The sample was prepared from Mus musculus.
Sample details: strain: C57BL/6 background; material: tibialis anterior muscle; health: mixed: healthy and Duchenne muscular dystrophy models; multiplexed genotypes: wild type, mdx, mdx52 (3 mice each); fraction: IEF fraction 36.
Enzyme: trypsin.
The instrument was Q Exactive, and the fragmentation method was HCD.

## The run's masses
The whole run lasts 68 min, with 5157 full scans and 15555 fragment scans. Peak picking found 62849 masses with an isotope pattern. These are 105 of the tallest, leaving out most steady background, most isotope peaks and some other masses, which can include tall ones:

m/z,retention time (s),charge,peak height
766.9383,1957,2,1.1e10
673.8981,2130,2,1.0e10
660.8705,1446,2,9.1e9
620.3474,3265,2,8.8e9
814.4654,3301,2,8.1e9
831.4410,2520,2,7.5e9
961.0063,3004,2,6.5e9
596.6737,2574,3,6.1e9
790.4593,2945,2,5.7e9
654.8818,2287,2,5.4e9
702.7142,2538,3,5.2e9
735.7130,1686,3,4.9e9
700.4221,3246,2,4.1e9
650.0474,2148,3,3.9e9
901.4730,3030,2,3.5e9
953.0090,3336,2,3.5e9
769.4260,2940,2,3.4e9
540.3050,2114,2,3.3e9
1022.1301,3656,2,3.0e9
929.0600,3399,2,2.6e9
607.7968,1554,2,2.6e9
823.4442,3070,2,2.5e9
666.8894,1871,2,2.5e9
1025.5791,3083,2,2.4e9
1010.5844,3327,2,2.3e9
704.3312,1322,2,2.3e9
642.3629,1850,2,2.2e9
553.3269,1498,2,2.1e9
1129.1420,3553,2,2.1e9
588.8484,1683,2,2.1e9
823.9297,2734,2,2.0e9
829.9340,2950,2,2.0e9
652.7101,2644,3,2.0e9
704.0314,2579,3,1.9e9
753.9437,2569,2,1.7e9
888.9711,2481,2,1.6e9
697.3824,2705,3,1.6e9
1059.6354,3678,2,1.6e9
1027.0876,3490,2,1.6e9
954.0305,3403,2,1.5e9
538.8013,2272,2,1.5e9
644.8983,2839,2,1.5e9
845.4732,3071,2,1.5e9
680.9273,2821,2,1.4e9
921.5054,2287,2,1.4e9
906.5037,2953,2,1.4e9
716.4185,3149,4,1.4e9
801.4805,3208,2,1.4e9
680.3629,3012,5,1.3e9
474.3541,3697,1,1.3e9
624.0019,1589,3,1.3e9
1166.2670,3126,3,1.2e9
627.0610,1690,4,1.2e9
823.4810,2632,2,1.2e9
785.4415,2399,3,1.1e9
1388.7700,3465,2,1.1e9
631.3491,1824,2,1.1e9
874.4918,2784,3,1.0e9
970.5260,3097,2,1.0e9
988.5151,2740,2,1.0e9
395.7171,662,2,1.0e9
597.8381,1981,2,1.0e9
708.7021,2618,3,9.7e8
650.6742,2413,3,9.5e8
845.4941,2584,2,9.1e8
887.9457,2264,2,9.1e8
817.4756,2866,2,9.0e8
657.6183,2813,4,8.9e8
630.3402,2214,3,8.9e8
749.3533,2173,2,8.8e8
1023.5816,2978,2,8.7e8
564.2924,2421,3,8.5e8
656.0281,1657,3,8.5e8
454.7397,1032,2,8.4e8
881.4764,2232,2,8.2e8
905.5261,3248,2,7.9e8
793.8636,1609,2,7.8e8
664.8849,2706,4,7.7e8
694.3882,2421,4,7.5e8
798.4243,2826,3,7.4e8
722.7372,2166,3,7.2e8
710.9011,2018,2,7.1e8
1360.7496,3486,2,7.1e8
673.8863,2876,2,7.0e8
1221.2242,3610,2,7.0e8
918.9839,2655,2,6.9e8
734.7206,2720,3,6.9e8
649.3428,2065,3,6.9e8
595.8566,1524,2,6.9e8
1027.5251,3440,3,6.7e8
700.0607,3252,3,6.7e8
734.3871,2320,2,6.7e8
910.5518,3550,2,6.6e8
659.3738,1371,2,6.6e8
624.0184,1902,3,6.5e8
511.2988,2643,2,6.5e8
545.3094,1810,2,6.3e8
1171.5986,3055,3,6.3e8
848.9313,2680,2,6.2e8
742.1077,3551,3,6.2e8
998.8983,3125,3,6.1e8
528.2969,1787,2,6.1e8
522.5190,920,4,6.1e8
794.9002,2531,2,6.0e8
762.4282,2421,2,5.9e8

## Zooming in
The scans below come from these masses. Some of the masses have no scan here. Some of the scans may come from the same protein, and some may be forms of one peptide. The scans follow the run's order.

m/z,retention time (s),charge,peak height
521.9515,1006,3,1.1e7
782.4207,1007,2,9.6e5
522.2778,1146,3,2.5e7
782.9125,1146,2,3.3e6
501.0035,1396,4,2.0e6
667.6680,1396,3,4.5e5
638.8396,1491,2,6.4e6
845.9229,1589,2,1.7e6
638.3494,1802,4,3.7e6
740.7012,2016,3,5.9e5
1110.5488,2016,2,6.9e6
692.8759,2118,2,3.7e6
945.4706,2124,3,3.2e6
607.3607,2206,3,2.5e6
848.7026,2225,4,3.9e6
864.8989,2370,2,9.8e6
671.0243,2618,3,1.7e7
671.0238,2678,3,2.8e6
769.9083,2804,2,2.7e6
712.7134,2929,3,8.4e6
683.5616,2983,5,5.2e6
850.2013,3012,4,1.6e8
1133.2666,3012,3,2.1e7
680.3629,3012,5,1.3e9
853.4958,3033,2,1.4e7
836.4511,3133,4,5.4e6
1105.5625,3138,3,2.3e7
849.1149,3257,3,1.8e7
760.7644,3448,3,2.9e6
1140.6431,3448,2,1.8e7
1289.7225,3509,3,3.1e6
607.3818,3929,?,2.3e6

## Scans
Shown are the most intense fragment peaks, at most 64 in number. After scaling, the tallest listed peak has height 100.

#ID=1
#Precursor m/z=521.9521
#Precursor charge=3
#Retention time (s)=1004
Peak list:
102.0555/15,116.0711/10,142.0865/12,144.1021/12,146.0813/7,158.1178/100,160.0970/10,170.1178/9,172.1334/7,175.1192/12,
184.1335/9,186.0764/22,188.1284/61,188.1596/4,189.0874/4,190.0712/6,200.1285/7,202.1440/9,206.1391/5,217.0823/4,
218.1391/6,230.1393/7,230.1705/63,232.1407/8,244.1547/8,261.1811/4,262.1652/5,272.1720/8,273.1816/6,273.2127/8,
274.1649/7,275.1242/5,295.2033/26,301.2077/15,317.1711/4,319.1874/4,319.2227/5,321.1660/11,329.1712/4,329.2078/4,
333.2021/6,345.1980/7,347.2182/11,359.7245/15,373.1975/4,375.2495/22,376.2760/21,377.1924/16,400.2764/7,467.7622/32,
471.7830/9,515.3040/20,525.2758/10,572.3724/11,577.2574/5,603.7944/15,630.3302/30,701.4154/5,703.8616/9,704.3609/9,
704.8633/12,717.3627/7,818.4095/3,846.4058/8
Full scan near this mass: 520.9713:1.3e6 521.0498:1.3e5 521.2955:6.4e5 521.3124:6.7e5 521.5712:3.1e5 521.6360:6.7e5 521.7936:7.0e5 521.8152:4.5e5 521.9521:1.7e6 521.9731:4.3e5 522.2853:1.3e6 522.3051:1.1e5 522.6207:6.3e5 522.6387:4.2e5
Peak labels: 376.2760 = y1 +K(+229.16); 295.2033 = y3 2+ +GR; 359.7245 = y4 2+ +E; 467.7622 = y6 2+ +SE; 525.2758 = y7 2+ +D; 301.2077 = b1 +(+229.16)-A; 400.2764 = b2 +V; 515.3040 = b3 +D; 630.3302 = b4 +D; 717.3627 = b5 +S; 846.4058 = b6 +E; 572.3724 = y3-NH3; 701.4154 = y4-NH3; 273.2127 = a1; 818.4095 = a6; 102.0555 = immonium E; 230.1705 = whole tag
Best hit: (+229.16)-AVDDSEEGRK(+229.16) - almost certain, 99%

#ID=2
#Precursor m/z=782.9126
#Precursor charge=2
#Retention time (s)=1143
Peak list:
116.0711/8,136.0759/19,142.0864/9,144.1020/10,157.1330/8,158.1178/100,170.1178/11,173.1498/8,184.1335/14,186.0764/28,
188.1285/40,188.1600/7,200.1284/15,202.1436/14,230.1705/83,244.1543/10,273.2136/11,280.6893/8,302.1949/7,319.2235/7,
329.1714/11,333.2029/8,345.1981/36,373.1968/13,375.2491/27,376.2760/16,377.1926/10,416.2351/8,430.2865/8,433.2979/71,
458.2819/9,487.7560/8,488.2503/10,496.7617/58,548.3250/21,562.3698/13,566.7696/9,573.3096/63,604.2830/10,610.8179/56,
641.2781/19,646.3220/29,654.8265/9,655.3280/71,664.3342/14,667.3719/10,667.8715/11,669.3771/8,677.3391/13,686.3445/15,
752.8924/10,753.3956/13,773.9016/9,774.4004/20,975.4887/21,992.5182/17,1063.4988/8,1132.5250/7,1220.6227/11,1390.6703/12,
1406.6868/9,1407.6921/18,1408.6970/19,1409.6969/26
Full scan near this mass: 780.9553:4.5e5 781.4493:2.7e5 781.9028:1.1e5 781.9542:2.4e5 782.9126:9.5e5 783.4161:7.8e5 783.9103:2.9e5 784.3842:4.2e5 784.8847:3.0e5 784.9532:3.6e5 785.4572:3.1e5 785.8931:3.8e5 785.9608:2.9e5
Peak labels: 376.2760 = y1 +K(+229.16); 433.2979 = y2 +G; 548.3250 = y3 +D; 992.5182 = y6 +QC(+57.02)R; 496.7617 = y6 2+; 1220.6227 = y8 +LD; 610.8179 = y8 2+; 345.1981 = b1 +(+229.16)-D; 458.2819 = b2 +L; 573.3096 = b3 +D; 1132.5250 = b7; 566.7696 = b7 2+; 975.4887 = y6-NH3; 487.7560 = y6-H2O 2+; 488.2503 = y6-NH3 2+; 430.2865 = a2; 773.9016 = prec-H2O 2+; 774.4004 = prec-NH3 2+; 230.1705 = whole tag
Best hit: (+229.16)-DLDQC(+57.02)RDGK(+229.16) - almost certain, 98%

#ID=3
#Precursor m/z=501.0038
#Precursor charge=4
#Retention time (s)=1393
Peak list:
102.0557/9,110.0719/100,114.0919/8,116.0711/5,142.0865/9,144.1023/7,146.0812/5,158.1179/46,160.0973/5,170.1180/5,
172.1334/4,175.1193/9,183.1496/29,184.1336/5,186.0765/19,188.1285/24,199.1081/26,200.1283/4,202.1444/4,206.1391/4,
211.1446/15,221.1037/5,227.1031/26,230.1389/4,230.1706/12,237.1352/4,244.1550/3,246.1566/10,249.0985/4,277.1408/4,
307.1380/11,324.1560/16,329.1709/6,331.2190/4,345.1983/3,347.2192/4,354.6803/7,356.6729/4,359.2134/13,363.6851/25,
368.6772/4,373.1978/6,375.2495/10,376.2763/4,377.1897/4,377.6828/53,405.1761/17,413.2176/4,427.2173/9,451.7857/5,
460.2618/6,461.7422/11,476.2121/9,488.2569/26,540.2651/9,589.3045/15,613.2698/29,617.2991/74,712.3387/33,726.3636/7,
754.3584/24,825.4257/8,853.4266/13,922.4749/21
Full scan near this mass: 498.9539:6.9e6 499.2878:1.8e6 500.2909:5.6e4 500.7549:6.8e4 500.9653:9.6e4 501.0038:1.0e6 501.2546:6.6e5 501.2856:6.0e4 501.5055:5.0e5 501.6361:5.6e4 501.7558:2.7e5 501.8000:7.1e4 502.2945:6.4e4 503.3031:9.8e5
Peak labels: 476.2121 = y4; 613.2698 = y5 +H; 307.1380 = y5 2+; 712.3387 = y6 +V; 356.6729 = y6 2+; 825.4257 = y7 +I; 413.2176 = y7 2+; 922.4749 = y8 +P; 461.7422 = y8 2+; 359.2134 = b1 +(+229.16)-E; 488.2569 = b2 +E; 617.2991 = b3 +E; 754.3584 = b4 +H; 377.6828 = b4 2+; 853.4266 = b5 +V; 427.2173 = b5 2+; 540.2651 = b7 2+ +PE; 368.6772 = b4-H2O 2+; 331.2190 = a1; 460.2618 = a2; 589.3045 = a3; 726.3636 = a4; 183.1496 = int(PI-CO); 199.1081 = int(PE-CO); 211.1446 = int(PI); 227.1031 = int(PE); 237.1352 = int(HV); 324.1560 = int(PEP); 102.0557 = immonium E; 110.0719 = immonium H; 230.1706 = whole tag
Best hit: (+229.16)-EEEHVPEPIVHRDEG - almost certain, 99%

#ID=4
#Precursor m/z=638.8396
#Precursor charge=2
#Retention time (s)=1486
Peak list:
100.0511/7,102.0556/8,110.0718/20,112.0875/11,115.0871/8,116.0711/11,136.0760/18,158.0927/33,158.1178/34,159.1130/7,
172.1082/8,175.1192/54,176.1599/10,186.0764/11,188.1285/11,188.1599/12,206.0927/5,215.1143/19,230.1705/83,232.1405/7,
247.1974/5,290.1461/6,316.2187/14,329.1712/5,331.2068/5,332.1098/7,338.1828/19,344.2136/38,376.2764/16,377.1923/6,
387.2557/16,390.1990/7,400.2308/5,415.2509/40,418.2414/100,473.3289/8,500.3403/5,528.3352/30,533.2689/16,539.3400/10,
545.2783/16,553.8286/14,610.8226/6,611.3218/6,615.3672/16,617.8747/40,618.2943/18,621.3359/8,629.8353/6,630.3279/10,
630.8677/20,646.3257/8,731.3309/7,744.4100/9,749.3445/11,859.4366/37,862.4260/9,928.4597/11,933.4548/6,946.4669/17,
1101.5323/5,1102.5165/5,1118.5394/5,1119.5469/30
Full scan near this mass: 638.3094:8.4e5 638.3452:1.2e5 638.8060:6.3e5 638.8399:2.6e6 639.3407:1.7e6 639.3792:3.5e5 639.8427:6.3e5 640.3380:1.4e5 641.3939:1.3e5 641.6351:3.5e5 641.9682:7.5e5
Peak labels: 175.1192 = y1 +R; 232.1405 = y2 +G; 331.2068 = y3 +V; 418.2414 = y4 +S; 533.2689 = y5 +D; 749.3445 = y7 +SE; 862.4260 = y8 +L; 344.2136 = b1 +(+229.16)-N; 415.2509 = b2 +A; 528.3352 = b3 +L; 615.3672 = b4 +S; 744.4100 = b5 +E; 859.4366 = b6 +D; 946.4669 = b7 +S; 158.0927 = y1-NH3; 215.1143 = y2-NH3; 400.2308 = y4-H2O; 731.3309 = y7-H2O; 928.4597 = b7-H2O; 316.2187 = a1; 387.2557 = a2; 500.3403 = a3; 629.8353 = prec-H2O 2+; 630.3279 = prec-NH3 2+; 332.1098 = int(SED); 102.0556 = immonium E; 112.0875 = immonium R-NH3; 230.1705 = whole tag
Best hit: (+229.16)-NALSEDSVGR - almost certain, 99%

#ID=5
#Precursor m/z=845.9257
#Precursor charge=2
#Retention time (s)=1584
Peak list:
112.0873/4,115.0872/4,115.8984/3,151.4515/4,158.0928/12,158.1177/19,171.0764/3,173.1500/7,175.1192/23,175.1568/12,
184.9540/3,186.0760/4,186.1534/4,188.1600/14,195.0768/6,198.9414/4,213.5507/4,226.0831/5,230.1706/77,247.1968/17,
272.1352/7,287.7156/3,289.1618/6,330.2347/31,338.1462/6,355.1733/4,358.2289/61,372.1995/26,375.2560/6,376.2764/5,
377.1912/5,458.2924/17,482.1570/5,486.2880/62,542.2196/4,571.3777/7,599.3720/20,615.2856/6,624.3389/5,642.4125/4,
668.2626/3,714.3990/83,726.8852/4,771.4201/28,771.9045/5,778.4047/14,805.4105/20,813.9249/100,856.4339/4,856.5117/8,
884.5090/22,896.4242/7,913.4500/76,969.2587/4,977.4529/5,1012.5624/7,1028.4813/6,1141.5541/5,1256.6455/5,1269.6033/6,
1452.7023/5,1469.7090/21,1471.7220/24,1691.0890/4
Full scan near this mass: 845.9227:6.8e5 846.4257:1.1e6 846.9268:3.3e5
Peak labels: 175.1192 = y1 +R; 289.1618 = y2 +N; 977.4529 = y8; 358.2289 = b1 +(+229.16)-Q; 486.2880 = b2 +Q; 599.3720 = b3 +I; 714.3990 = b4 +D; 771.4201 = b5 +G; 884.5090 = b6 +L; 1012.5624 = b7 +Q; 158.0928 = y1-NH3; 272.1352 = y2-NH3; 372.1995 = y3-CH4SO; 615.2856 = y5-CH4SO; 856.4339 = y7-CH4SO; 913.4500 = y8-CH4SO; 1028.4813 = y9-CH4SO; 1141.5541 = y10-CH4SO; 330.2347 = a1; 458.2924 = a2; 571.3777 = a3; 856.5117 = a6; 813.9249 = prec-CH4SO 2+; 112.0873 = immonium R-NH3; 230.1706 = whole tag
Best hit: (+229.16)-QQIDGLQNEM(+15.99)NR - almost certain, 99%

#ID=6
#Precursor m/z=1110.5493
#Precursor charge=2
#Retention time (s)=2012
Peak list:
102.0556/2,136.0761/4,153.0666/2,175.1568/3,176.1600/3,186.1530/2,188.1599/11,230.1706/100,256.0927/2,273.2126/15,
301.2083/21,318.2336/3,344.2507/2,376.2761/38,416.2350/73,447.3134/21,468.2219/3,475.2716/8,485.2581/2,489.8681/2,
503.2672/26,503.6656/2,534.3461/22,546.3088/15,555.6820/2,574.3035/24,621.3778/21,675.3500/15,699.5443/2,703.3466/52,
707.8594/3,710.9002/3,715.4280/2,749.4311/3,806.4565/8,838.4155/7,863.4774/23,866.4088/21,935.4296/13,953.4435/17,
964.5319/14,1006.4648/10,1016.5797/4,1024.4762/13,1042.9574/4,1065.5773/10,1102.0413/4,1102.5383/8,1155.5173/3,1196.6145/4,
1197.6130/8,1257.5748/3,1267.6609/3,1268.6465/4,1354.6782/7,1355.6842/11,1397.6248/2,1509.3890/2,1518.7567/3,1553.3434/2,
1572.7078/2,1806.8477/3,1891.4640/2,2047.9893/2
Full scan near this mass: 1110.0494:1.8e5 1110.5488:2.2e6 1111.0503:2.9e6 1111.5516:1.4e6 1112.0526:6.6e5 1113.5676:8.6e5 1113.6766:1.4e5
Peak labels: 376.2761 = y1 +K(+229.16); 447.3134 = y2 +A; 534.3461 = y3 +S; 621.3778 = y4 +S; 749.4311 = y5 +Q; 806.4565 = y6 +G; 863.4774 = y7 +G; 964.5319 = y8 +T; 1065.5773 = y9 +T; 1196.6145 = y10 +M; 1267.6609 = y11 +A; 1354.6782 = y12 +S; 301.2083 = b1 +(+229.16)-A; 416.2350 = b2 +D; 503.2672 = b3 +S; 574.3035 = b4 +A; 703.3466 = b5 +E; 866.4088 = b6 +Y; 953.4435 = b7 +S; 1024.4762 = b8 +A; 1155.5173 = b9 +M; 485.2581 = b3-H2O; 935.4296 = b7-H2O; 1006.4648 = b8-H2O; 273.2126 = a1; 475.2716 = a3; 546.3088 = a4; 675.3500 = a5; 838.4155 = a6; 1102.0413 = prec-NH3 2+; 102.0556 = immonium E; 136.0761 = immonium Y; 230.1706 = whole tag; 1102.5383 = prec-NH3 2+ M+1; 1355.6842 = y12 M+1
Best hit: (+229.16)-ADSAEYSAMTTGGQSSAK(+229.16) - almost certain, 99%

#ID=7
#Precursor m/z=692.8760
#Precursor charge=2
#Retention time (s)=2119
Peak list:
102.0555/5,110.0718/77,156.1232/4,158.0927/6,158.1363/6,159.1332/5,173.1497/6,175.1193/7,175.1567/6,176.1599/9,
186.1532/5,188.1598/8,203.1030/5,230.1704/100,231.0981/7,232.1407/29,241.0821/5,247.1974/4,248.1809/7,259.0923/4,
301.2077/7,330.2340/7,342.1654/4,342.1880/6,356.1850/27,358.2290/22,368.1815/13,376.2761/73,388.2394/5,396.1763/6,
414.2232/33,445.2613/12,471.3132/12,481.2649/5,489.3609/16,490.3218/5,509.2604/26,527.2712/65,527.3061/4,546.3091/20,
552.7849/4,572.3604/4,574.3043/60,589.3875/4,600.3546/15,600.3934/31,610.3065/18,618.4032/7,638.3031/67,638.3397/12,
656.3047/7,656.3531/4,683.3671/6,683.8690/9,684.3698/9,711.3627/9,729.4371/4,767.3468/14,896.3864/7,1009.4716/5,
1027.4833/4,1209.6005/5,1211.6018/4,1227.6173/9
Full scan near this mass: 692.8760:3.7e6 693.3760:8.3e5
Peak labels: 376.2761 = y1 +K(+229.16); 489.3609 = y2 +I; 618.4032 = y3 +E; 358.2290 = b1 +(+229.16)-Q; 471.3132 = b2 +L; 638.3031 = b3 +E(+37.95); 767.3468 = b4 +E; 896.3864 = b5 +E; 1009.4716 = b6 +I; 600.3934 = y3-H2O; 729.4371 = y4-H2O; 330.2340 = a1; 610.3065 = a3; 683.8690 = prec-H2O 2+; 102.0555 = immonium E; 230.1704 = whole tag; 684.3698 = prec-H2O 2+ M+1
Best hit: (+229.16)-QLEEEIK(+229.16) + a calcium ion in place of two protons (+37.947 Da) (site open) - more likely than not, 75%; else (+229.16)-QIEEEIK(+229.16) and a calcium ion in place of two protons (+37.947 Da), position not fixed by the fragments - less likely, 15%
I/L variants: identical fragment masses.

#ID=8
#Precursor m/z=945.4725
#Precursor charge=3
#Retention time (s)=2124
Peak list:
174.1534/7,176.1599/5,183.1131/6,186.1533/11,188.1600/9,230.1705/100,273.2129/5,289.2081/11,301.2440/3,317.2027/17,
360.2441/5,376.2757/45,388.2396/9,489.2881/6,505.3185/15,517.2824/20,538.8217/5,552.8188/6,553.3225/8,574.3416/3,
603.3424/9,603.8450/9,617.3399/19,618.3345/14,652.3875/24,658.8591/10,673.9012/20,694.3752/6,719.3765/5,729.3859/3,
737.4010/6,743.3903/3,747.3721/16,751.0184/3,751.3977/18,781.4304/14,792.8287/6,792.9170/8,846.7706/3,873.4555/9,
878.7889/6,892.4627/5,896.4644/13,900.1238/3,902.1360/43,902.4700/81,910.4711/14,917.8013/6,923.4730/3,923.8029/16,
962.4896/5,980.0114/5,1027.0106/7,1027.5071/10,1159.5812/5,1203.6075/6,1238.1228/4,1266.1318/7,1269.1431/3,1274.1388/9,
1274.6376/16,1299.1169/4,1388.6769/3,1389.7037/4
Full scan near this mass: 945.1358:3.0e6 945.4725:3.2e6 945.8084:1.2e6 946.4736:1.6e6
Peak labels: 376.2757 = y1 +K(+229.16); 505.3185 = y2 +E; 652.3875 = y3 +F; 781.4304 = y4 +E; 910.4711 = y5 +E; 317.2027 = b1 +(+229.16)-S; 388.2396 = b2 +A; 517.2824 = b3 +E; 618.3345 = b4 +T; 747.3721 = b5 +E; 552.8188 = b6 2+ +K(+229.16); 617.3399 = b7 2+ +E; 892.4627 = y5-H2O; 289.2081 = a1; 360.2441 = a2; 489.2881 = a3; 719.3765 = a5; 230.1705 = whole tag; 553.3225 = b6 2+ M+1
Best hit: (+229.16)-SAETEK(+229.16)EM(+15.99)ANMK(+100.02)EEFEK(+229.16) - about even, 55%; else (+229.16)-SAETEK(+229.16)EMANM(+15.99)K(+100.02)EEFEK(+229.16) - less likely, 30%
The doubt is over which residue is modified.

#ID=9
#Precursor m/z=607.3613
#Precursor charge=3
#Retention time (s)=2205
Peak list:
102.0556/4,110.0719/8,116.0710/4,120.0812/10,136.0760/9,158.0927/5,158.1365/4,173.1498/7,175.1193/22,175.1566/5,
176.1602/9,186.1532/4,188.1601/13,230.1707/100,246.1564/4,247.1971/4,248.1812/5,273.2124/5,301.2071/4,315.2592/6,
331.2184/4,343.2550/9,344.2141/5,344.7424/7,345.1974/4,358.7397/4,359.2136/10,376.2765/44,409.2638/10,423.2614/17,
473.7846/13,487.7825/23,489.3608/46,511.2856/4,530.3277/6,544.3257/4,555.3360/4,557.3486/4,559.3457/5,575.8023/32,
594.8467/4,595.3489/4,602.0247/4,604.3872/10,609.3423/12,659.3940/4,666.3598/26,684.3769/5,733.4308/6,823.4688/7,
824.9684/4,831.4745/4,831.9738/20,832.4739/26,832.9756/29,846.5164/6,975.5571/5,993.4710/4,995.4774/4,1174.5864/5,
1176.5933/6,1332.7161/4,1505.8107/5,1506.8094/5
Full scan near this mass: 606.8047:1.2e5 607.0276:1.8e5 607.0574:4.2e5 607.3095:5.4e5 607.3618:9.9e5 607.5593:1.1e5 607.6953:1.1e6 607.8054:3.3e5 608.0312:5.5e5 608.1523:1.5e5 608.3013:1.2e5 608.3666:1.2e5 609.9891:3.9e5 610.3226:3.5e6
Peak labels: 376.2765 = y1 +K(+229.16); 489.3608 = y2 +L; 604.3872 = y3 +D; 733.4308 = y4 +E; 846.5164 = y5 +L; 975.5571 = y6 +E; 359.2136 = b1 +(+229.16)-E; 358.7397 = b2 2+ +K(+229.16); 423.2614 = b3 2+ +E; 487.7825 = b4 2+ +E; 544.3257 = b5 2+ +L; 666.3598 = b7 2+ +ED; 331.2184 = a1; 102.0556 = immonium E; 230.1707 = whole tag
Best hit: (+229.16)-EK(+229.16)EELEDLK(+229.16) - almost certain, 99%

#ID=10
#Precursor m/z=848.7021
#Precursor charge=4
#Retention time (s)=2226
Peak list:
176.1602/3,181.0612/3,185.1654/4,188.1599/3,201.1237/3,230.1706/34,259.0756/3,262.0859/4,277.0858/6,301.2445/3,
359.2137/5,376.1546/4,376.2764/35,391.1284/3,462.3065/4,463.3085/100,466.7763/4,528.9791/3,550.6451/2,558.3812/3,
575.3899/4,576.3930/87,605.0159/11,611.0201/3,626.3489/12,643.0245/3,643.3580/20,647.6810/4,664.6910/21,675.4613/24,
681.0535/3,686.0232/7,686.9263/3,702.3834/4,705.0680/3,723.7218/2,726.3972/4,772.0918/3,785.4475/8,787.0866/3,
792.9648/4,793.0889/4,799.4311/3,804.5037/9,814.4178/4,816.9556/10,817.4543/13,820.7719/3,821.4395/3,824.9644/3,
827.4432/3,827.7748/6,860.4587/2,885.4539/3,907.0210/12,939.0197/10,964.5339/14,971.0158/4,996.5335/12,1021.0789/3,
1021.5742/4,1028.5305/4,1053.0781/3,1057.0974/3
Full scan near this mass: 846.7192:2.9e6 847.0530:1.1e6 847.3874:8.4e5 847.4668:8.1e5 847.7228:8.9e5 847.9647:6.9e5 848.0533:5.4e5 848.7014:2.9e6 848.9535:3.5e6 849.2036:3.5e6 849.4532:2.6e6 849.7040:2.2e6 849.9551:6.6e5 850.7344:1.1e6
Peak labels: 376.2764 = y1 +K(+229.16); 463.3085 = y2 +S; 576.3930 = y3 +I; 675.4613 = y4 +V; 804.5037 = y5 +E; 359.2137 = b1 +(+229.16)-E; 466.7763 = b4 2+ +K(+229.16)SE; 971.0158 = b10 2+; 647.6810 = b10 3+; 1028.5305 = b11 2+ +D; 686.0232 = b11 3+; 723.7218 = b12 3+ +L; 814.4178 = b15 3+ +ASN; 558.3812 = y3-H2O; 201.1237 = int(IS); 259.0756 = int(M(+15.99)E-H2O); 262.0859 = int(NM(+15.99)); 277.0858 = int(M(+15.99)E); 376.1546 = int(M(+15.99)EV); 391.1284 = int(NM(+15.99)E); 230.1706 = whole tag
Best hit: (+229.16)-EK(+229.16)SEM(+31.99)K(+229.16)MEIDDLASNM(+15.99)EVISK(+229.16) - about even, 40%; else (+229.16)-EK(+229.16)SEMK(+229.16)M(+31.99)EIDDLASNM(+15.99)EVISK(+229.16) - about even, 40%
The doubt is over which residue is modified.

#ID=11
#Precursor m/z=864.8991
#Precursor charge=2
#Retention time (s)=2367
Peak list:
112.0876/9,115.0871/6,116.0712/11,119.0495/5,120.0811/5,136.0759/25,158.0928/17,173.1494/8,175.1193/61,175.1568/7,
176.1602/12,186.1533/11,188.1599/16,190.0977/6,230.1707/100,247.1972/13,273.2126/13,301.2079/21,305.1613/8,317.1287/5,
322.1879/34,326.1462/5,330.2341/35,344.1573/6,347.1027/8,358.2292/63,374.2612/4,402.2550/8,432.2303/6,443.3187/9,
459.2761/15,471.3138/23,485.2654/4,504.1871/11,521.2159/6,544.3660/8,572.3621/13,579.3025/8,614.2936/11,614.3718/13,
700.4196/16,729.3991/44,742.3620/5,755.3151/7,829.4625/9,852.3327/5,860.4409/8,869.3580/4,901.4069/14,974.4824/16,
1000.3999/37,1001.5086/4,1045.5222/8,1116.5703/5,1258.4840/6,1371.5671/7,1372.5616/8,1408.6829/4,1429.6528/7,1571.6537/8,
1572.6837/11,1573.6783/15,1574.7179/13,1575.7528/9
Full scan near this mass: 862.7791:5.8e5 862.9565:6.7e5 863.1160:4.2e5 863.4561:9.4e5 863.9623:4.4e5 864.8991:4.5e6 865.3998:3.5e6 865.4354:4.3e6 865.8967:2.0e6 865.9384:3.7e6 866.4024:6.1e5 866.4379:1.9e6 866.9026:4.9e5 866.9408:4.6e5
Peak labels: 175.1193 = y1 +R; 521.2159 = y4 +C(+57.02)GE; 755.3151 = y6 +AY; 869.3580 = y7 +N; 1000.3999 = y8 +M; 1258.4840 = y10 +E(+14.02)D; 1371.5671 = y11 +L; 358.2292 = b1 +(+229.16)-Q; 471.3138 = b2 +L; 614.3718 = b3 +E(+14.02); 729.3991 = b4 +D; 860.4409 = b5 +M; 974.4824 = b6 +N; 1045.5222 = b7 +A; 158.0928 = y1-NH3; 344.1573 = y3-NH3; 504.1871 = y4-NH3; 852.3327 = y7-NH3; 330.2341 = a1; 443.3187 = a2; 317.1287 = int(MNA); 347.1027 = int(C(+57.02)GE); 112.0876 = immonium R-NH3; 136.0759 = immonium Y; 230.1707 = whole tag; 1372.5616 = y11 M+1
Best hit: (+229.16)-QLE(+14.02)DMNAYC(+57.02)GER - highly likely, 90%

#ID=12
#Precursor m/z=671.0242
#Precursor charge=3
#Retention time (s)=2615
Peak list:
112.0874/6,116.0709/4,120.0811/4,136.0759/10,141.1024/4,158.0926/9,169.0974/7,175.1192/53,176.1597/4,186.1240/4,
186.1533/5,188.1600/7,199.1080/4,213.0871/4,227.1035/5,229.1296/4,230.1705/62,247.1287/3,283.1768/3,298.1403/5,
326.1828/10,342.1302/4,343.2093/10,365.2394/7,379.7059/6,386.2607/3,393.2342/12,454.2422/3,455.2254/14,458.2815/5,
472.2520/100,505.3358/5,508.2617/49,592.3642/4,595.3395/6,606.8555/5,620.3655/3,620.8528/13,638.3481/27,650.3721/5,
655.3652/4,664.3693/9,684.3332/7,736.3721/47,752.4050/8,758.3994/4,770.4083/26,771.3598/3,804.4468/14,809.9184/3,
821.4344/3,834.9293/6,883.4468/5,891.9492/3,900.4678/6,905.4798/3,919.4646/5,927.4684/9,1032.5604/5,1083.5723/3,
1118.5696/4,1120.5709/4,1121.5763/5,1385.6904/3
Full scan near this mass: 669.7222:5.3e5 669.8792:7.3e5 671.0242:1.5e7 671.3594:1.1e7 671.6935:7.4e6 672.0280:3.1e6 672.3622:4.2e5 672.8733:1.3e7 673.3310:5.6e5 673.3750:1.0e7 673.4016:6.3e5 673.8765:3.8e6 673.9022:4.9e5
Peak labels: none
Best hit: none found

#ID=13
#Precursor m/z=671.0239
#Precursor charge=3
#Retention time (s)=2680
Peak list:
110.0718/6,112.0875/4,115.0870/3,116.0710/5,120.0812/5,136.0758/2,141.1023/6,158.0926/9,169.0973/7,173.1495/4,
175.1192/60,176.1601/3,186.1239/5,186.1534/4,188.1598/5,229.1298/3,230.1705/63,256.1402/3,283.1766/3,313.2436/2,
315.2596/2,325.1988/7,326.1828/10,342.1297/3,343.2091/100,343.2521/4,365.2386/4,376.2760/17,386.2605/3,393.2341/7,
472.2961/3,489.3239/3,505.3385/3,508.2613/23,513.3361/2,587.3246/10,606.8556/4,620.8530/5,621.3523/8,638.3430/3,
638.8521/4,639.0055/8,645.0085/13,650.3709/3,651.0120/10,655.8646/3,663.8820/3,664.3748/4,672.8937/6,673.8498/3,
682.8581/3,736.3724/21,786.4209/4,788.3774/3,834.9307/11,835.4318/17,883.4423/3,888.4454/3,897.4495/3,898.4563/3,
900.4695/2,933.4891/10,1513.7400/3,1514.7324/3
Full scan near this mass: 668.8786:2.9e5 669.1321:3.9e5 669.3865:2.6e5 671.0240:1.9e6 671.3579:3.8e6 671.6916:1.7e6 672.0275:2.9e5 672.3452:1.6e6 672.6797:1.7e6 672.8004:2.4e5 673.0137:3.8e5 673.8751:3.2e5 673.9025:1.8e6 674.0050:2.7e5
Peak labels: none
Best hit: none found

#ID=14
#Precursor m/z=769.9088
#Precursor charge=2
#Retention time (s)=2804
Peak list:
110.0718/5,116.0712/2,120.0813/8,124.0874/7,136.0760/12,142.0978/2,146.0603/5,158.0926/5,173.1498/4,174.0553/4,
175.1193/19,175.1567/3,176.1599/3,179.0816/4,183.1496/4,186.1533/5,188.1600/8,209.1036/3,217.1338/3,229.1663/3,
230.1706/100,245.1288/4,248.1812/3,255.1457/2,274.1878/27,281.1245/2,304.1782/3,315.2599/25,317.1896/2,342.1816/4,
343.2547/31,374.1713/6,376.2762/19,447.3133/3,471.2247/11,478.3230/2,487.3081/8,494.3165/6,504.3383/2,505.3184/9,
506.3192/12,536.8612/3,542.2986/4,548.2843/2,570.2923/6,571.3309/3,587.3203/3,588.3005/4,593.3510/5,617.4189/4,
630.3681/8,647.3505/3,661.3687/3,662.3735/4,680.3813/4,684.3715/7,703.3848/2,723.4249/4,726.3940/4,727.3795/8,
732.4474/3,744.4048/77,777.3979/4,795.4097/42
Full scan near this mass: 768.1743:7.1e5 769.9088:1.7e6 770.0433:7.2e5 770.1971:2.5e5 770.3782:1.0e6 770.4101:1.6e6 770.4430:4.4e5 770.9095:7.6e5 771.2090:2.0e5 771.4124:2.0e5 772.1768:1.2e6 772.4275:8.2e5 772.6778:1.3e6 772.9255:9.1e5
Peak labels: 175.1193 = y1 +R; 274.1878 = y2 +V; 647.3505 = y5 +PFE; 744.4048 = y6 +P; 343.2547 = b1 +(+229.16)-I; 506.3192 = b2 +Y; 593.3510 = b3 +S; 680.3813 = b4 +S; 795.4097 = b5 +D; 158.0926 = y1-NH3; 726.3940 = y6-H2O; 727.3795 = y6-NH3; 662.3735 = b4-H2O; 777.3979 = b5-H2O; 315.2599 = a1; 478.3230 = a2; 217.1338 = int(PF-CO); 245.1288 = int(PF); 342.1816 = int(PPF); 374.1713 = int(PFE); 471.2247 = int(PPFE); 570.2923 = int(PPFEV); 120.0813 = immonium F; 136.0760 = immonium Y; 230.1706 = whole tag
Best hit: (+229.16)-IYSSDPPFEVR - almost certain, 99%

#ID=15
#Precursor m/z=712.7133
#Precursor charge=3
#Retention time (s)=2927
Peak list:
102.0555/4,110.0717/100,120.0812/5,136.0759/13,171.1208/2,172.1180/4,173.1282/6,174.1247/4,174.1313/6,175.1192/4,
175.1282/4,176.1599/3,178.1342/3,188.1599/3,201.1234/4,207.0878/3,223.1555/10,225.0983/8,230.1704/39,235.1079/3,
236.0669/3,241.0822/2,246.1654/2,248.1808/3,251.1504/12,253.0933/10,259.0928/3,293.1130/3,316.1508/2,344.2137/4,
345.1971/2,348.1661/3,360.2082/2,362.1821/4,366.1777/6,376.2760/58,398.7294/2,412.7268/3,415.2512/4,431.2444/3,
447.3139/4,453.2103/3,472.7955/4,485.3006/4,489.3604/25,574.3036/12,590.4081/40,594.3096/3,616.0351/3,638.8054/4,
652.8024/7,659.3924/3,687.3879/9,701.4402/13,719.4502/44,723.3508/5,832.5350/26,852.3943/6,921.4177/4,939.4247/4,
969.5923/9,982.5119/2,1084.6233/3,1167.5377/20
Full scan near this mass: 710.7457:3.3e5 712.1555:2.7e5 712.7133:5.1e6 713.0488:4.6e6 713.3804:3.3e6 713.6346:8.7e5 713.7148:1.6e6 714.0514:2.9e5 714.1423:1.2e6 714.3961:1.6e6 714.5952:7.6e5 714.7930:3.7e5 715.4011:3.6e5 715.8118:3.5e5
Peak labels: none
Best hit: unknown

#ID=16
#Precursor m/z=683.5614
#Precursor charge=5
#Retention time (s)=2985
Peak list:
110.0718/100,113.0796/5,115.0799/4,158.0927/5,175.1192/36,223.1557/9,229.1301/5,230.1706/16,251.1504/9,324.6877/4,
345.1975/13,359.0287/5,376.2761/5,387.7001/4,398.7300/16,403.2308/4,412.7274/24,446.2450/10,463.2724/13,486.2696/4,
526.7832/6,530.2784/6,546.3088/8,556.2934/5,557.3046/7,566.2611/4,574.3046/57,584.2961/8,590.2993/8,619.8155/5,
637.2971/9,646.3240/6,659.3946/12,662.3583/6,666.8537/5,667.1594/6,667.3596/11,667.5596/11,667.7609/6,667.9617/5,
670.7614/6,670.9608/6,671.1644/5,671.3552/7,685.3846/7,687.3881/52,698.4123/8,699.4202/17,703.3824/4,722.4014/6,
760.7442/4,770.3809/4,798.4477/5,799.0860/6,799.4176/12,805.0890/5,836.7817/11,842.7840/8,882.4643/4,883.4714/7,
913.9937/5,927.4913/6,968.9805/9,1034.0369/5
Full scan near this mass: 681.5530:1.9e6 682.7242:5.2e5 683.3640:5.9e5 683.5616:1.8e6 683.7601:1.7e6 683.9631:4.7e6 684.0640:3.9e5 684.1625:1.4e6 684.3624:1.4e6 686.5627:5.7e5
Peak labels: 175.1192 = y1 +R; 403.2308 = y3 +VE; 566.2611 = y4 +M(+31.99); 637.2971 = y5 +A; 345.1975 = b1 +(+229.16)-D; 446.2450 = b2 +T; 574.3046 = b3 +Q; 687.3881 = b4 +L; 412.7274 = b5 2+ +H; 526.7832 = b7 2+ +LD; 584.2961 = b8 2+ +D; 619.8155 = b9 2+ +A; 968.9805 = b15 2+; 646.3240 = b15 3+; 158.0927 = y1-NH3; 556.2934 = b3-H2O; 546.3088 = a3; 659.3946 = a4; 223.1557 = int(LH-CO); 251.1504 = int(LH); 110.0718 = immonium H; 230.1706 = whole tag
Best hit: (+229.16)-DTQLHLDDALRGQEDLK(+229.16)EQLAM(+31.99)VER - highly likely, 90%

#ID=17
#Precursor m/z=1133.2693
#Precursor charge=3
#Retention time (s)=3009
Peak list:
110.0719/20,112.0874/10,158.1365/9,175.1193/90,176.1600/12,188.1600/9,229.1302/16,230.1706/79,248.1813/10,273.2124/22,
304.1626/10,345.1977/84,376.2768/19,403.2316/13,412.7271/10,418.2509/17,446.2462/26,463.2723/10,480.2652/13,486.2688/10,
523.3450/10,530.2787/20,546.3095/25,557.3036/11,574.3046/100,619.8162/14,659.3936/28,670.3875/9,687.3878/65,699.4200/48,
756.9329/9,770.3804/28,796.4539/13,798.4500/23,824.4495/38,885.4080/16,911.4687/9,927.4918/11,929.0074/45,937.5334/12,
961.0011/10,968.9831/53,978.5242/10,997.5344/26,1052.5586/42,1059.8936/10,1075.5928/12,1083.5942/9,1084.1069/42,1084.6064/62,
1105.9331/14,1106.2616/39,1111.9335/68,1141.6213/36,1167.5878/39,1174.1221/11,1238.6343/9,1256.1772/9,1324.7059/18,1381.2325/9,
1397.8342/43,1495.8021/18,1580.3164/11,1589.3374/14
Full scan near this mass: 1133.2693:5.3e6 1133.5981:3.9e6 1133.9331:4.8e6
Compared with scan 16, this peptide measures about 15.98 Da lighter. Recurring here: that scan's b2, b3, b4, b5 2+, b9 2+, b15 2+, y1 and y3.
Peak labels: 175.1193 = y1 +R; 304.1626 = y2 +E; 403.2316 = y3 +V; 345.1977 = b1 +(+229.16)-D; 446.2462 = b2 +T; 574.3046 = b3 +Q; 687.3878 = b4 +L; 824.4495 = b5 +H; 412.7271 = b5 2+; 937.5334 = b6 +L; 1052.5586 = b7 +D; 1167.5878 = b8 +D; 1238.6343 = b9 +A; 619.8162 = b9 2+; 911.4687 = b14 2+; 968.9831 = b15 2+ +D; 486.2688 = y4-CH4SO; 557.3036 = y5-CH4SO; 670.3875 = y6-CH4SO; 798.4500 = y7-CH4SO; 927.4918 = y8-CH4SO; 1397.8342 = y10-CH4SO; 418.2509 = a2; 546.3095 = a3; 659.3936 = a4; 796.4539 = a5; 1111.9335 = prec-CH4SO 3+; 110.0719 = immonium H; 112.0874 = immonium R-NH3; 230.1706 = whole tag
Best hit: (+229.16)-DTQLHLDDALRGQEDLK(+229.16)EQLAM(+15.99)VER - almost certain, 99%

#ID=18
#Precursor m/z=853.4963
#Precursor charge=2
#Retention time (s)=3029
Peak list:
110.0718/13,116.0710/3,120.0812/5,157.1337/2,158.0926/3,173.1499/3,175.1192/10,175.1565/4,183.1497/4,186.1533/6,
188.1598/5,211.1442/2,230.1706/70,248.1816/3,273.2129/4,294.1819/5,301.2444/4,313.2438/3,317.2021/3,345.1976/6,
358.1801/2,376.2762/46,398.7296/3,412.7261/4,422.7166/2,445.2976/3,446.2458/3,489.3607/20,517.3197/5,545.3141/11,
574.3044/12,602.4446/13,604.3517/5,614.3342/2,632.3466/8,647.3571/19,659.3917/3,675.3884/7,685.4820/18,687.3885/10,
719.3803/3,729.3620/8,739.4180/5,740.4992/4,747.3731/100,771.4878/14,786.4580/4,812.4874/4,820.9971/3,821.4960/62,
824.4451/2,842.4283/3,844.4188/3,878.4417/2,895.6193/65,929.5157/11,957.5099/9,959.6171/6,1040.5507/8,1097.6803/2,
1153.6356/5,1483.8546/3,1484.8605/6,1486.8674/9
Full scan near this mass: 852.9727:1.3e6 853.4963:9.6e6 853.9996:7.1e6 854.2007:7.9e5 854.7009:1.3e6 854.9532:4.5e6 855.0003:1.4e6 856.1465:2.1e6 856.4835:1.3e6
Peak labels: 376.2762 = y1 +K(+229.16); 489.3607 = y2 +L; 602.4446 = y3 +L; 959.6171 = y6 +PIM(+15.99); 317.2021 = b1 +(+229.16)-S; 545.3141 = b2 +K(+100.02); 632.3466 = b3 +S; 747.3731 = b4 +D; 844.4188 = b5 +P; 422.7166 = b5 2+; 957.5099 = b6 +I; 685.4820 = y4-CH4SO; 895.6193 = y6-CH4SO; 1097.6803 = y8-CH4SO; 614.3342 = b3-H2O; 729.3620 = b4-H2O; 1040.5507 = b7-CH4SO; 1153.6356 = b8-CH4SO; 517.3197 = a2; 604.3517 = a3; 719.3803 = a4; 929.5157 = a6; 821.4960 = prec-CH4SO 2+; 358.1801 = int(PIM(+15.99)); 230.1706 = whole tag
Best hit: (+229.16)-SK(+100.02)SDPIM(+15.99)LLK(+229.16) - highly likely, 90%

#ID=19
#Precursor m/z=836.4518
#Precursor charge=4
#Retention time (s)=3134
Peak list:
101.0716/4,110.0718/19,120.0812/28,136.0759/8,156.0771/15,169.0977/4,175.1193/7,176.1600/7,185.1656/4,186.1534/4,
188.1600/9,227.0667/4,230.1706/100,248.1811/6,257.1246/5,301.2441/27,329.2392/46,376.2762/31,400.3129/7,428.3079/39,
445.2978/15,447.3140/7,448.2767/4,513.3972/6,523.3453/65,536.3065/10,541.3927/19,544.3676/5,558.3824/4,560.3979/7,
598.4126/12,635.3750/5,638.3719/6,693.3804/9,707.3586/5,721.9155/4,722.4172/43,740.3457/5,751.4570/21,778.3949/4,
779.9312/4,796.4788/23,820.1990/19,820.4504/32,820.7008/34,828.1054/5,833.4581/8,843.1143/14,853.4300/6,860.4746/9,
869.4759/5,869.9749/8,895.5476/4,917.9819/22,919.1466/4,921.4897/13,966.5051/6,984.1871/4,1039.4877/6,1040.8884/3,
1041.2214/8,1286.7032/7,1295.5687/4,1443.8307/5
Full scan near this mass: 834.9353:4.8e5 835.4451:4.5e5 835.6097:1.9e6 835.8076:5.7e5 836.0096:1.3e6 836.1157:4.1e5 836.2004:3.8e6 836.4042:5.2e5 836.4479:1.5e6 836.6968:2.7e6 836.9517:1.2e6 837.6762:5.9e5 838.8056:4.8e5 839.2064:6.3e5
Peak labels: 376.2762 = y1 +K(+229.16); 523.3453 = y2 +F; 638.3719 = y3 +D; 751.4570 = y4 +L; 1443.8307 = y8; 722.4172 = y8 2+; 779.9312 = y9 2+ +N(+0.98); 828.1054 = y17 3+; 329.2392 = b1 +(+229.16)-V; 428.3079 = b2 +V; 541.3927 = b3 +I; 598.4126 = b4 +G; 860.4746 = b6 +M(+15.99)D; 796.4788 = b6-CH4SO; 895.5476 = b7-CH4SO; 301.2441 = a1; 400.3129 = a2; 513.3972 = a3; 820.1990 = prec-CH4SO 4+; 693.3804 = int(N(+0.98)GK(+229.16)Y); 120.0812 = immonium F; 136.0759 = immonium Y; 230.1706 = whole tag; 820.4504 = prec-CH4SO 4+ M+1; 820.7008 = prec-CH4SO 4+ M+2
Best hit: (+229.16)-VVIGM(+15.99)DVAASEFYRN(+0.98)GK(+229.16)YDLDFK(+229.16) isolated at M+1 - highly likely, 90%

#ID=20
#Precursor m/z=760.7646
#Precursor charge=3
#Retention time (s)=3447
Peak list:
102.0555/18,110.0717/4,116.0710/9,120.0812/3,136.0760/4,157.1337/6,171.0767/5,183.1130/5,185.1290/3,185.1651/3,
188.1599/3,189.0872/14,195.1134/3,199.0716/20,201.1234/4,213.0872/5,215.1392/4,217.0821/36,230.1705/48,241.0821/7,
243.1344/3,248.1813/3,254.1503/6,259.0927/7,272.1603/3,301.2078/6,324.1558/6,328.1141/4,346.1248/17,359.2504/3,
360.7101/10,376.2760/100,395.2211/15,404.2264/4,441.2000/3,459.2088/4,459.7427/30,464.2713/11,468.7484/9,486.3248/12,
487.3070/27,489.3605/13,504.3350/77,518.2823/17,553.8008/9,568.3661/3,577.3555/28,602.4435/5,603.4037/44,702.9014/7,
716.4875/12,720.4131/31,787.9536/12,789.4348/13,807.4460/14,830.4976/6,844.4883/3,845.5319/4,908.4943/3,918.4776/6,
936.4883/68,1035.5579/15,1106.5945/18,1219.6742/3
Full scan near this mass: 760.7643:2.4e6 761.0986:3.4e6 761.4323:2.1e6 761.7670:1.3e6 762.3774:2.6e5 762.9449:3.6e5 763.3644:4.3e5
Peak labels: 376.2760 = y1 +K(+229.16); 504.3350 = y2 +Q; 603.4037 = y3 +V; 716.4875 = y4 +L; 845.5319 = y5 +E; 301.2078 = b1 +(+229.16)-A; 464.2713 = b2 +Y; 577.3555 = b3 +L; 720.4131 = b4 +E(+14.02); 807.4460 = b5 +S; 936.4883 = b6 +E; 1035.5579 = b7 +V; 1106.5945 = b8 +A; 1219.6742 = b9 +I; 359.2504 = y1-NH3; 486.3248 = y2-H2O; 487.3070 = y2-NH3; 789.4348 = b5-H2O; 918.4776 = b6-H2O; 908.4943 = a6; 157.1337 = int(AI-CO); 183.1130 = int(IS-H2O); 185.1290 = int(AI); 189.0872 = int(SE-CO); 199.0716 = int(SE-H2O); 201.1234 = int(IS); 215.1392 = int(EL-CO); 217.0821 = int(SE); 241.0821 = int(EE-H2O); 243.1344 = int(EL); 254.1503 = int(AIS-H2O); 259.0927 = int(EE); 272.1603 = int(AIS); 328.1141 = int(SEE-H2O); 346.1248 = int(SEE); 459.2088 = int(E(+14.02)SEV); 102.0555 = immonium E; 136.0760 = immonium Y; 230.1705 = whole tag
Best hit: (+229.16)-AYLE(+14.02)SEVAISEELVQK(+229.16) - highly likely, 90%

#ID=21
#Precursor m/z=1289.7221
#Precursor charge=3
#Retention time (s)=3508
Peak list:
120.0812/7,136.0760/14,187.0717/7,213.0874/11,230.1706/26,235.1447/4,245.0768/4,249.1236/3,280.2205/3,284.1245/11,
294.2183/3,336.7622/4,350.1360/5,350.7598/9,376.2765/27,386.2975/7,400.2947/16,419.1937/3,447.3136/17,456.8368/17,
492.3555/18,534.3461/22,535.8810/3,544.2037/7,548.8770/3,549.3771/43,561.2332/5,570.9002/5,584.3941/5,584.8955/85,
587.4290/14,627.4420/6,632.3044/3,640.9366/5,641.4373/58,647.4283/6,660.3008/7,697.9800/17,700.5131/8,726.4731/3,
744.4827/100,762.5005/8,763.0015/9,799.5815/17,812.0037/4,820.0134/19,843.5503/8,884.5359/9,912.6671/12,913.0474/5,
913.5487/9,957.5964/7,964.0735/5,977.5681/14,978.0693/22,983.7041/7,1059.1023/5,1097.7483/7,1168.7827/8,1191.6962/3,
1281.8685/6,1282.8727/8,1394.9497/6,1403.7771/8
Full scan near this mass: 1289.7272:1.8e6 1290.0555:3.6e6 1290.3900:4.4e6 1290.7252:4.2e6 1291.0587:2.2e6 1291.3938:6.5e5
Peak labels: 376.2765 = y1 +K(+229.16); 447.3136 = y2 +A; 534.3461 = y3 +S; 647.4283 = y4 +L; 744.4827 = y5 +P; 843.5503 = y6 +V; 957.5964 = y7 +N; 1191.6962 = y9 +AY; 1403.7771 = y11 +PD; 587.4290 = b1 +(+229.16)-K(+229.16); 294.2183 = b1 2+; 700.5131 = b2 +L; 350.7598 = b2 2+; 799.5815 = b3 +V; 400.2947 = b3 2+; 912.6671 = b4 +I; 456.8368 = b4 2+; 983.7041 = b5 +A; 492.3555 = b5 2+; 1097.7483 = b6 +N; 549.3771 = b6 2+; 1168.7827 = b7 +A; 584.8955 = b7 2+; 1281.8685 = b8 +L; 641.4373 = b8 2+; 1394.9497 = b9 +I; 697.9800 = b9 2+; 762.5005 = b10 2+ +E; 820.0134 = b11 2+ +D; 884.5359 = b12 2+ +E; 913.0474 = b13 2+ +G; 977.5681 = b14 2+ +E; 1059.1023 = b15 2+ +Y; 726.4731 = y5-H2O; 187.0717 = int(EG); 213.0874 = int(PD); 245.0768 = int(ED); 249.1236 = int(FT); 284.1245 = int(PDA); 350.1360 = int(GEY); 561.2332 = int(PDAYN); 660.3008 = int(PDAYNV); 120.0812 = immonium F; 136.0760 = immonium Y; 230.1706 = whole tag; 763.0015 = b10 2+ M+1; 913.5487 = b13 2+ M+1; 978.0693 = b14 2+ M+1; 1282.8727 = b8 M+1
Best hit: (+229.16)-K(+229.16)LVIANALIEDEGEYVFTPDAYNVPLSAK(+229.16) - almost certain, 99%

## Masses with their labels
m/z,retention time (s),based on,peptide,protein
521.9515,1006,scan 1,(+229.16)-AVDDSEEGRK(+229.16),Cmya5
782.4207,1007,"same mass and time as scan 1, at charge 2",(+229.16)-AVDDSEEGRK(+229.16),Cmya5
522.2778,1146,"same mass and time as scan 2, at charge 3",(+229.16)-DLDQC(+57.02)RDGK(+229.16),S100a10
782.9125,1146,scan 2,(+229.16)-DLDQC(+57.02)RDGK(+229.16),S100a10
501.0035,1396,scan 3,(+229.16)-EEEHVPEPIVHRDEG,Cmya5
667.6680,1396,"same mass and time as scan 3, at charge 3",(+229.16)-EEEHVPEPIVHRDEG,Cmya5
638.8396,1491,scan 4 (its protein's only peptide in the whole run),(+229.16)-NALSEDSVGR,C5ar1 (rests on one peptide)
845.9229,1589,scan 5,(+229.16)-QQIDGLQNEM(+15.99)NR,Akap9
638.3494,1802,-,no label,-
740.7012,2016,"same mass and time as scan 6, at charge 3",(+229.16)-ADSAEYSAMTTGGQSSAK(+229.16),Mybpc1
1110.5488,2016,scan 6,(+229.16)-ADSAEYSAMTTGGQSSAK(+229.16),Mybpc1
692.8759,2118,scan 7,"(+229.16)-QLEEEIK(+229.16) and a calcium ion in place of two protons (+37.947 Da), position not fixed by the fragments (I or L uncertain)",Myh1 (or a close relative)
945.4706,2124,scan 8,(+229.16)-SAETEK(+229.16)EM(+15.99)ANMK(+100.02)EEFEK(+229.16) (site uncertain),Myh1
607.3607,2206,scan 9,(+229.16)-EK(+229.16)EELEDLK(+229.16),Akap9
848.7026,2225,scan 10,(+229.16)-EK(+229.16)SEM(+31.99)K(+229.16)MEIDDLASNM(+15.99)EVISK(+229.16) (site uncertain),Myh1
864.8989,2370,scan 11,(+229.16)-QLE(+14.02)DMNAYC(+57.02)GER,Mybpc1
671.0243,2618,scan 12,no label,-
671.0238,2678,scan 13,no label,-
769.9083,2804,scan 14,(+229.16)-IYSSDPPFEVR,Pdha1
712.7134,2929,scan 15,no label,-
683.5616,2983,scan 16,(+229.16)-DTQLHLDDALRGQEDLK(+229.16)EQLAM(+31.99)VER,Myh1 (or a close relative)
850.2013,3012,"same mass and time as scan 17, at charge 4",(+229.16)-DTQLHLDDALRGQEDLK(+229.16)EQLAM(+15.99)VER,Myh1 (or a close relative)
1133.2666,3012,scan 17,(+229.16)-DTQLHLDDALRGQEDLK(+229.16)EQLAM(+15.99)VER,Myh1 (or a close relative)
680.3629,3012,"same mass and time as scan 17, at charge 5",(+229.16)-DTQLHLDDALRGQEDLK(+229.16)EQLAM(+15.99)VER,Myh1 (or a close relative)
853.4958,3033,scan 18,(+229.16)-SK(+100.02)SDPIM(+15.99)LLK(+229.16),Pdha1
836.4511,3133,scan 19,(+229.16)-VVIGM(+15.99)DVAASEFYRN(+0.98)GK(+229.16)YDLDFK(+229.16) isolated at M+1,Eno3
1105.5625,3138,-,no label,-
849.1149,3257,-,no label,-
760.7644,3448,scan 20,(+229.16)-AYLE(+14.02)SEVAISEELVQK(+229.16),Rtn4
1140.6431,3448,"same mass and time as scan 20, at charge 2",(+229.16)-AYLE(+14.02)SEVAISEELVQK(+229.16),Rtn4
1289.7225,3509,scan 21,(+229.16)-K(+229.16)LVIANALIEDEGEYVFTPDAYNVPLSAK(+229.16),Mybpc1
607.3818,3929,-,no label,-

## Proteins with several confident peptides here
- Scans 1 and 3: 2 peptides of Cardiomyopathy-associated protein 5 (Cmya5, E9QLJ0). These scans cover residues 609-623 and 1844-1853 of its 3676 residues.
- Scans 5 and 9: 2 peptides of A-kinase anchor protein 9 (Akap9, Q70FJ1). These scans cover residues 644-655 and 3129-3137 of its 3797 residues.
- Scans 6, 11 and 21: 3 peptides of Myosin-binding protein C, slow-type (Mybpc1, Q6P6L5). These scans cover residues 348-359, 409-426 and 488-516 of its 1124 residues.
- Scans 7, 8, 10, 16 and 17: 4 peptides of Myosin-1 (Myh1, Q5SX40). These scans cover residues 849-865, 1227-1247, 1325-1331 and 1659-1683 of its 1942 residues. 2 of the peptides could also come from a close relative.
- Scans 14 and 18: 2 peptides of Pyruvate dehydrogenase E1 component subunit alpha, somatic form, mitochondrial (Pdha1, P35486). These scans cover residues 312-321 and 368-378 of its 390 residues.